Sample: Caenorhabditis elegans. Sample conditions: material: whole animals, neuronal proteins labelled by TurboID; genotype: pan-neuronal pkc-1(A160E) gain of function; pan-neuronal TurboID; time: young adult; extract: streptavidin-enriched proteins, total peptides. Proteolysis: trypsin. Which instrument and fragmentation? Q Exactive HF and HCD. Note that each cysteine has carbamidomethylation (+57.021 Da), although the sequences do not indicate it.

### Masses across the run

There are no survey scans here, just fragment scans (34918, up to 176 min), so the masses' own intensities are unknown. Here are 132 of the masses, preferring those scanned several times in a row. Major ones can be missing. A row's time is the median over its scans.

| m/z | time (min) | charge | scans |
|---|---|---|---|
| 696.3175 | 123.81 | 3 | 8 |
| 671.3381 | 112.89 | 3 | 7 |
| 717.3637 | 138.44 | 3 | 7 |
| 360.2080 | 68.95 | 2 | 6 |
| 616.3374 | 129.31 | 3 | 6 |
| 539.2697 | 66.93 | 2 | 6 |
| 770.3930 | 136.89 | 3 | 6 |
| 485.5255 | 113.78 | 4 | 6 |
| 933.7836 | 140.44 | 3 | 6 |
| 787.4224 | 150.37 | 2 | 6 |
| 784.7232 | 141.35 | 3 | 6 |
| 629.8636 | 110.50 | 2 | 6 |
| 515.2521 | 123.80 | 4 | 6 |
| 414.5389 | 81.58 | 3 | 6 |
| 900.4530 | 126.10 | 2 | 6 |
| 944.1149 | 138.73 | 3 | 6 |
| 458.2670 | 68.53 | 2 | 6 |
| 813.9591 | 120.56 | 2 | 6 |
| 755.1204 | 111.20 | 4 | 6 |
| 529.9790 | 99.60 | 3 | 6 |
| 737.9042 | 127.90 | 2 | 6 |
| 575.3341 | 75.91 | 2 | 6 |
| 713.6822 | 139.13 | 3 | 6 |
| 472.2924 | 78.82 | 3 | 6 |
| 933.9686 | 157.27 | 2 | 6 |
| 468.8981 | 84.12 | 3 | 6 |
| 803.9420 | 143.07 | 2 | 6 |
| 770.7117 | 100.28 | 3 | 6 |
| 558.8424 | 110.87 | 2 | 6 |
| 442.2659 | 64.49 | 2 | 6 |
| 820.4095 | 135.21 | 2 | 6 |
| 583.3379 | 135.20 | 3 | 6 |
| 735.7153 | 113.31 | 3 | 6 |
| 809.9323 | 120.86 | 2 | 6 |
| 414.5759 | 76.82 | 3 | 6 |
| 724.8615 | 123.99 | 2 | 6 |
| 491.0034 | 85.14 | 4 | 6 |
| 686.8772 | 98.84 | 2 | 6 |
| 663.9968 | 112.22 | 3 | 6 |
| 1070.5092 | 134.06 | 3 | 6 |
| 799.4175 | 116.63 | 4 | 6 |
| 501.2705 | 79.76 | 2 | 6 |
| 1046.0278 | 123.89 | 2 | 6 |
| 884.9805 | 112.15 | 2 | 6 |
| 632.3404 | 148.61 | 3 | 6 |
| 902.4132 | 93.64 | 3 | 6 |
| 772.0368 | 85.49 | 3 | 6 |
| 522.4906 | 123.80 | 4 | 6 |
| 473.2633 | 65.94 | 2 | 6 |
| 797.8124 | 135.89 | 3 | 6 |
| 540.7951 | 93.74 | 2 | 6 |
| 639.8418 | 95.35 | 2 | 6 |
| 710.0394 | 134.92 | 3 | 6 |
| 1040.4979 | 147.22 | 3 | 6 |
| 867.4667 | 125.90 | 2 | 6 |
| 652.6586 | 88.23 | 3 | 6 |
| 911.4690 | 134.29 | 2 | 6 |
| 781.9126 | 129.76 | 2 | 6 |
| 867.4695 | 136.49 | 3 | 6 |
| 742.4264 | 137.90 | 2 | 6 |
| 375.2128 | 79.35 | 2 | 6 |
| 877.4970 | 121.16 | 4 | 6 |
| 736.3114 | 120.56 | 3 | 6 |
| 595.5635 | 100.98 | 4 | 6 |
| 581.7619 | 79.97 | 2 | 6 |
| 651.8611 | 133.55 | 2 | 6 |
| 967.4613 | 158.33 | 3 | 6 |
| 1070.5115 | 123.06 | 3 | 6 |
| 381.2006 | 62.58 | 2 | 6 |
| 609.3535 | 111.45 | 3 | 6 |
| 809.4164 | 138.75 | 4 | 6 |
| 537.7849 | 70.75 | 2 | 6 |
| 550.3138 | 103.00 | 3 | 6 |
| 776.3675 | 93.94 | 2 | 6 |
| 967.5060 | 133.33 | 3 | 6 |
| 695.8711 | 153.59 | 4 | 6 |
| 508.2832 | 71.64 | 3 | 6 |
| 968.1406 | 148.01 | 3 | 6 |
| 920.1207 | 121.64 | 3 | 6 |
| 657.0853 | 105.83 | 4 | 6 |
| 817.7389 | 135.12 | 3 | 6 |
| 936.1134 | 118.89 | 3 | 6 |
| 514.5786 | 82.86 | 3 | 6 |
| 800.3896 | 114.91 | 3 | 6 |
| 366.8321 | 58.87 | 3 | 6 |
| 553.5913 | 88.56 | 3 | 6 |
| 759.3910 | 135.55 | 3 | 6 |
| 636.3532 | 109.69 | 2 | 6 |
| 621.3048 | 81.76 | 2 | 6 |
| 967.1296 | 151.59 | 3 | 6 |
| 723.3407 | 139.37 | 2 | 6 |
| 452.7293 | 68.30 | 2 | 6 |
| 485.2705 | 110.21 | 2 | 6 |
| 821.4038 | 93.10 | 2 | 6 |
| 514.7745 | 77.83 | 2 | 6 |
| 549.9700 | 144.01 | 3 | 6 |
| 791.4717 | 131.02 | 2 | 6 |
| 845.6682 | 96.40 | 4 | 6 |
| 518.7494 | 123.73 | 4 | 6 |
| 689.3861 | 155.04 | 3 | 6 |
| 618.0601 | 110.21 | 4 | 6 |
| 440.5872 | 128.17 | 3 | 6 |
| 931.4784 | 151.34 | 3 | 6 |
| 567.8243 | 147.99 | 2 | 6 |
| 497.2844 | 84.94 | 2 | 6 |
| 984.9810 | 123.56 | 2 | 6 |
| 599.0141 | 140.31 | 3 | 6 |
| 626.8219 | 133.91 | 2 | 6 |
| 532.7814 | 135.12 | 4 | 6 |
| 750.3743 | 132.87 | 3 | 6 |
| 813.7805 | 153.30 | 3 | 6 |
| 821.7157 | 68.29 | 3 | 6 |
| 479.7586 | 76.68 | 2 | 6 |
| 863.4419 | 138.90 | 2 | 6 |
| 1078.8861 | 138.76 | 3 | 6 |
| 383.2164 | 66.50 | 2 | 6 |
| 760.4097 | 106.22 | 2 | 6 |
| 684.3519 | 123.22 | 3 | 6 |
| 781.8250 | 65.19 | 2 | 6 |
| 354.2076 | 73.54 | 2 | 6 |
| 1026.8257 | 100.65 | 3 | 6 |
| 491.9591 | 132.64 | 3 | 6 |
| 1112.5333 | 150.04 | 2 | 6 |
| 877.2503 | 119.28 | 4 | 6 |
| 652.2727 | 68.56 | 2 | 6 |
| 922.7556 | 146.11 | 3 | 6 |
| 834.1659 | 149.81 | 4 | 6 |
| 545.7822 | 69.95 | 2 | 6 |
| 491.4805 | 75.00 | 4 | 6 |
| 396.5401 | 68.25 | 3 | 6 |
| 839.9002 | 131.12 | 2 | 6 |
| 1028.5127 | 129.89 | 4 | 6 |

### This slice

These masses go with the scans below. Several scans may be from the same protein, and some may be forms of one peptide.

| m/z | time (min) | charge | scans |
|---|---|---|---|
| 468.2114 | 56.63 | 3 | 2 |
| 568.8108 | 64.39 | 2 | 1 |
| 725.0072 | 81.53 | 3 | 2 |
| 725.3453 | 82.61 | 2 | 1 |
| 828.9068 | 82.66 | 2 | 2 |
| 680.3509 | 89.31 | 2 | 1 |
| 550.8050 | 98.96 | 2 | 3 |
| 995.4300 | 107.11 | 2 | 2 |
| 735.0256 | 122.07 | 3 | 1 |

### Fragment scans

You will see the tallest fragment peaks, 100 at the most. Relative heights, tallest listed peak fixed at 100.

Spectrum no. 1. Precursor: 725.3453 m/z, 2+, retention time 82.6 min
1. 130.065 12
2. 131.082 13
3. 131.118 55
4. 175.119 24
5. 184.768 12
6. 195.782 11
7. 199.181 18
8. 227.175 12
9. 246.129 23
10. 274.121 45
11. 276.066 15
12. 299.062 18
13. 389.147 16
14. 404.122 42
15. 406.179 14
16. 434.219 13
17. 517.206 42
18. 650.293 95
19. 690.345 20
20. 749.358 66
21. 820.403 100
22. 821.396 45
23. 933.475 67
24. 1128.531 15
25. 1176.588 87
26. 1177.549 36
Putative IDs:
1. ICDQLAVSECVR | 0.99
Matched peaks:
m/z 175.119: y1
m/z 246.129: a2
m/z 274.121: b2
m/z 276.066: internal CD
m/z 389.147: b3
m/z 404.122: internal CDQ
m/z 434.219: y3
m/z 517.206: b4
m/z 650.293: y5
m/z 749.358: y6
m/z 820.403: y7
m/z 933.475: y8

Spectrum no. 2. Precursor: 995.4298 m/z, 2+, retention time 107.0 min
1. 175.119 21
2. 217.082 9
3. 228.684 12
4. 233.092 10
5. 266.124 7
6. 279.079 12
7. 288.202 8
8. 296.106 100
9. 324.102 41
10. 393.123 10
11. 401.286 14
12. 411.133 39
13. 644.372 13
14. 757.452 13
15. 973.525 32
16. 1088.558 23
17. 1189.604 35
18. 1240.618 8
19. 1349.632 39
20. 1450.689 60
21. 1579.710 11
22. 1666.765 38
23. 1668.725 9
Putative IDs:
1. CYSETCTDSELNELIR | 0.99
Matched peaks:
m/z 175.119: y1
m/z 217.082: internal SE
m/z 288.202: y2
m/z 296.106: a2
m/z 324.102: b2
m/z 393.123: b3-H2O
m/z 401.286: y3
m/z 411.133: b3
m/z 644.372: y5
m/z 757.452: y6
m/z 973.525: y8
m/z 1088.558: y9
m/z 1189.604: y10
m/z 1349.632: y11
m/z 1450.689: y12
m/z 1666.765: y14

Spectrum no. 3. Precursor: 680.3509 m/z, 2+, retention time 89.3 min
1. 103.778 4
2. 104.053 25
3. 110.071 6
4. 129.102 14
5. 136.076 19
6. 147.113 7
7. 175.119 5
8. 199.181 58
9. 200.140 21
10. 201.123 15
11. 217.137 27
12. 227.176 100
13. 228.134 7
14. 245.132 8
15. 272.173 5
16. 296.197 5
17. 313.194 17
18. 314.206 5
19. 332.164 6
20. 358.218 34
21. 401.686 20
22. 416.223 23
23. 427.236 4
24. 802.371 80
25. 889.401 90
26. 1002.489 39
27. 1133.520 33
Putative IDs:
1. LLMISPSSDGSPR | 0.99
Matched peaks:
m/z 104.053: imm M
m/z 175.119: y1
m/z 199.181: a2
m/z 201.123: internal IS
m/z 217.137: internal LM-CO
m/z 227.176: b2
m/z 245.132: internal LM
m/z 272.173: y2
m/z 332.164: internal MIS
m/z 358.218: b3
m/z 401.686: y8++
m/z 416.223: y4
m/z 802.371: y8
m/z 889.401: y9
m/z 1002.489: y10
m/z 1133.520: y11

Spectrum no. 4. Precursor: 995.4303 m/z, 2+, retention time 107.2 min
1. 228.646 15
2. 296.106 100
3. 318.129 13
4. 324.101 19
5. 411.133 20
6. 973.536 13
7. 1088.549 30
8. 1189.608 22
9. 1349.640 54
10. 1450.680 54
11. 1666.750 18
Same precursor as scan 2 and at about the same time. Recurring here: scan 2's b2, b3, y8, y9, y10, y11, y12 and y14.
Putative IDs:
1. CYSETCTDSELNELIR | 0.90
Matched peaks:
m/z 296.106: a2
m/z 318.129: internal SET
m/z 324.101: b2
m/z 411.133: b3
m/z 973.536: y8
m/z 1088.549: y9
m/z 1189.608: y10
m/z 1349.640: y11
m/z 1450.680: y12
m/z 1666.750: y14

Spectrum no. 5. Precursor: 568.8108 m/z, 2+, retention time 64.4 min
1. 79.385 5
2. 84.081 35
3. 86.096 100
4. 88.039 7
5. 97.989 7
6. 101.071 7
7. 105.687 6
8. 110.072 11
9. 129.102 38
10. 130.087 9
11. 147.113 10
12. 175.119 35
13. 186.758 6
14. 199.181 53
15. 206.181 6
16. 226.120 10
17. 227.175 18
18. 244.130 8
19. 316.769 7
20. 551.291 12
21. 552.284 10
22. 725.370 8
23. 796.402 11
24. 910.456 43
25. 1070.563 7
Putative IDs:
1. IINAENAVHR | 0.90
Matched peaks:
m/z 86.096: imm L/I
m/z 110.072: imm H
m/z 175.119: y1
m/z 199.181: a2
m/z 227.175: b2
m/z 725.370: y6
m/z 796.402: y7
m/z 910.456: y8

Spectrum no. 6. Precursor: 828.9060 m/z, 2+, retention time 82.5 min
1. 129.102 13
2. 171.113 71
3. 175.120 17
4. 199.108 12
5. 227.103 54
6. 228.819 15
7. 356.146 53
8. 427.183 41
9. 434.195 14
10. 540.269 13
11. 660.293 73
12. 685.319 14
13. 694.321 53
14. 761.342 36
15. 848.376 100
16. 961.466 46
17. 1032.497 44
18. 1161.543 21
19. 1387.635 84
Putative IDs:
1. VAVPEEALSTPEGSDR | 0.99
Matched peaks:
m/z 171.113: b2
m/z 175.120: y1
m/z 199.108: internal TP
m/z 227.103: internal PE
m/z 356.146: internal PEE
m/z 427.183: internal PEEA
m/z 434.195: y4
m/z 540.269: internal PEEAL
m/z 660.293: y6
m/z 685.319: y13-H2O++
m/z 694.321: y13++
m/z 761.342: y7
m/z 848.376: y8
m/z 961.466: y9
m/z 1032.497: y10
m/z 1161.543: y11
m/z 1387.635: y13

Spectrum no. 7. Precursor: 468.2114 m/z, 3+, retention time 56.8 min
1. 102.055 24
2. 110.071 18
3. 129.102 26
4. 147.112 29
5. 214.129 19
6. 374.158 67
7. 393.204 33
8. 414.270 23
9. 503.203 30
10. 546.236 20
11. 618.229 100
Putative IDs:
1. RGCEDPNCPAVK | 0.99
Matched peaks:
m/z 102.055: imm E
m/z 129.102: y1-H2O
m/z 147.112: y1
m/z 214.129: b2
m/z 374.158: b3
m/z 393.204: y7++
m/z 414.270: y4
m/z 503.203: b4
m/z 618.229: b5

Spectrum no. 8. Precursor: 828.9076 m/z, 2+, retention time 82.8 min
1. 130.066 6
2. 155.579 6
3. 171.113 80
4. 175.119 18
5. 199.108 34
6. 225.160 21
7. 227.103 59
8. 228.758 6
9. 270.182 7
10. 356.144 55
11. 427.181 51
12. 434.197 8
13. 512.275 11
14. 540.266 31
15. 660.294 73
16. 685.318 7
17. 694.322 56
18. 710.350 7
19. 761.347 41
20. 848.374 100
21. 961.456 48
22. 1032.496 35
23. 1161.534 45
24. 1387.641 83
Same precursor as scan 6 and at about the same time. The peaks in common include that scan's y6, y7, y8, y9, y10, y11, y13 and y13++.
Putative IDs:
1. VAVPEEALSTPEGSDR | 0.99
Matched peaks:
m/z 171.113: b2
m/z 175.119: y1
m/z 199.108: internal TP
m/z 227.103: internal PE
m/z 270.182: b3
m/z 356.144: internal PEE
m/z 427.181: internal PEEA
m/z 434.197: y4
m/z 540.266: internal PEEAL
m/z 660.294: y6
m/z 685.318: y13-H2O++
m/z 694.322: y13++
m/z 761.347: y7
m/z 848.374: y8
m/z 961.456: y9
m/z 1032.496: y10
m/z 1161.534: y11
m/z 1387.641: y13

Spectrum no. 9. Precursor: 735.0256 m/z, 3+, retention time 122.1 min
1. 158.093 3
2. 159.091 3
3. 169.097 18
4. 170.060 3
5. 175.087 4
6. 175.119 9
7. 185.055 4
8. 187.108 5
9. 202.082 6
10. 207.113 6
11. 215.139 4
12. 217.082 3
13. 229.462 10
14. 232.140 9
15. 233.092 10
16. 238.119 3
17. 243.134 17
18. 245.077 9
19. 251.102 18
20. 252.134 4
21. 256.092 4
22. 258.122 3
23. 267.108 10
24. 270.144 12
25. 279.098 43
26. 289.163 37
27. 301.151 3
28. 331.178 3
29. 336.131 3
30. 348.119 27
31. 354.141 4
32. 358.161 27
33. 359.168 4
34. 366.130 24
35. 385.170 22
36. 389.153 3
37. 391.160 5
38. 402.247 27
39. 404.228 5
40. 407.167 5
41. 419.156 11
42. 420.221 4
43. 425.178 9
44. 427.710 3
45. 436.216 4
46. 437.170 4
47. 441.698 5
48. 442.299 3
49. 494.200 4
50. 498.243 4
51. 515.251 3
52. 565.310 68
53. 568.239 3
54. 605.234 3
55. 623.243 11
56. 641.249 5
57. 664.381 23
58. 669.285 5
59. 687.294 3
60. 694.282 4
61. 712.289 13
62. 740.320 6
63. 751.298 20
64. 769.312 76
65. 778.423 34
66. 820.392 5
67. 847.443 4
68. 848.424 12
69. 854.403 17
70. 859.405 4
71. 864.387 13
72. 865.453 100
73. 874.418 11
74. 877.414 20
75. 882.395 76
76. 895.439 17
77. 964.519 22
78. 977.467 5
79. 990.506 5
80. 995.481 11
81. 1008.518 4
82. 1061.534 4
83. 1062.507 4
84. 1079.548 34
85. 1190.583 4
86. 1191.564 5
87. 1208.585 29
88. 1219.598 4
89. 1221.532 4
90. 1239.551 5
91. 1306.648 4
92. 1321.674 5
Putative IDs:
1. EHSASEAGILEDVSNVYLGGR | 0.99
Matched peaks:
m/z 158.093: y1-NH3
m/z 169.097: internal VS-H2O
m/z 175.119: y1
m/z 187.108: internal VS
m/z 202.082: internal SN
m/z 215.139: internal LE-CO
m/z 217.082: internal SE
m/z 232.140: y2
m/z 243.134: internal LE
m/z 245.077: internal ED
m/z 267.108: b2
m/z 289.163: y3
m/z 301.151: internal VSN
m/z 336.131: b3-H2O
m/z 354.141: b3
m/z 358.161: internal LED
m/z 402.247: y4
m/z 407.167: b4-H2O
m/z 425.178: b4
m/z 441.698: b9++
m/z 494.200: b5-H2O
m/z 498.243: b10++
m/z 565.310: y5
m/z 623.243: b6-H2O
m/z 641.249: b6
m/z 664.381: y6
m/z 694.282: b7-H2O
m/z 712.289: b7
m/z 751.298: b8-H2O
m/z 769.312: b8
m/z 778.423: y7
m/z 847.443: y8-H2O
m/z 848.424: y8-NH3
m/z 854.403: a9
m/z 864.387: b9-H2O
m/z 865.453: y8
m/z 882.395: b9
m/z 964.519: y9
m/z 977.467: b10-H2O
m/z 995.481: b10
m/z 1061.534: y10-H2O
m/z 1079.548: y10
m/z 1190.583: y11-H2O
m/z 1191.564: y11-NH3
m/z 1208.585: y11
m/z 1221.532: b12-H2O
m/z 1239.551: b12
m/z 1321.674: y12

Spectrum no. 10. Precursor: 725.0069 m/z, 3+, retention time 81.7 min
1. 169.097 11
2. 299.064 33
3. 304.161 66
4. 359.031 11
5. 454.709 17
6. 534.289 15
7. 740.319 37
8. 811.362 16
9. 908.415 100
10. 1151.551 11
Putative IDs:
1. KLEYPTNSASSSPASSFDER | 0.90
Matched peaks:
m/z 169.097: internal PA
m/z 304.161: y2
m/z 454.709: y8++
m/z 534.289: b4
m/z 740.319: y6
m/z 811.362: y7
m/z 908.415: y8

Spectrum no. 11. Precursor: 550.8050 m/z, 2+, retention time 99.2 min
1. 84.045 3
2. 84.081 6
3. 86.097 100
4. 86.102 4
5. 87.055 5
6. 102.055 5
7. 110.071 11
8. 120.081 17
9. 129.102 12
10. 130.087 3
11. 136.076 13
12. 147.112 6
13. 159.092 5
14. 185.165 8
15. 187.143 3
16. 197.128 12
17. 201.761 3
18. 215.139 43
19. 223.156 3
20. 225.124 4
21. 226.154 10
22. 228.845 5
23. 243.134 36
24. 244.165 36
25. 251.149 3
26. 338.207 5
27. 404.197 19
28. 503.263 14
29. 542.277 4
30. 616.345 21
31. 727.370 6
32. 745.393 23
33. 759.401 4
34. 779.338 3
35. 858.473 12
Putative IDs:
1. ELLEIVCPK | 0.99
Matched peaks:
m/z 84.045: imm E-H2O
m/z 84.081: imm K-NH3
m/z 86.097: imm L/I
m/z 102.055: a1
m/z 129.102: y1-H2O
m/z 130.087: y1-NH3
m/z 147.112: y1
m/z 215.139: a2
m/z 225.124: b2-H2O
m/z 226.154: y2-H2O
m/z 243.134: b2
m/z 244.165: y2
m/z 338.207: b3-H2O
m/z 404.197: y3
m/z 503.263: y4
m/z 616.345: y5
m/z 727.370: y6-H2O
m/z 745.393: y6
m/z 858.473: y7

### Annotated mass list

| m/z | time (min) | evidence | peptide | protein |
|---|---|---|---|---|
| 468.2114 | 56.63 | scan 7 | RGCEDPNCPAVK | sipa-1 |
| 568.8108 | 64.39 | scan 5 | IINAENAVHR | sipa-1 |
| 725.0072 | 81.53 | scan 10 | KLEYPTNSASSSPASSFDER | sipa-1 |
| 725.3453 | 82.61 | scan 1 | ICDQLAVSECVR | sipa-1 |
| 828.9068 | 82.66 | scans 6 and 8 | VAVPEEALSTPEGSDR | sipa-1 |
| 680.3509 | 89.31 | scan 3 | LLMISPSSDGSPR | sipa-1 |
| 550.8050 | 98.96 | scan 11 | ELLEIVCPK | sipa-1 |
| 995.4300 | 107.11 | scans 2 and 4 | CYSETCTDSELNELIR | sipa-1 |
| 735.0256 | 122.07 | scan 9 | EHSASEAGILEDVSNVYLGGR | sipa-1 |

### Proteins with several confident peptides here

- Scans 1, 2, 3, 4, 5, 6, 7, 8, 9, 10 and 11: 9 peptides of Rap-GAP domain-containing protein (sipa-1, H2L2C2). These scans cover residues 218-238, 313-328, 336-344, 552-561, 693-708, 779-815 and 842-861 of its 997 residues.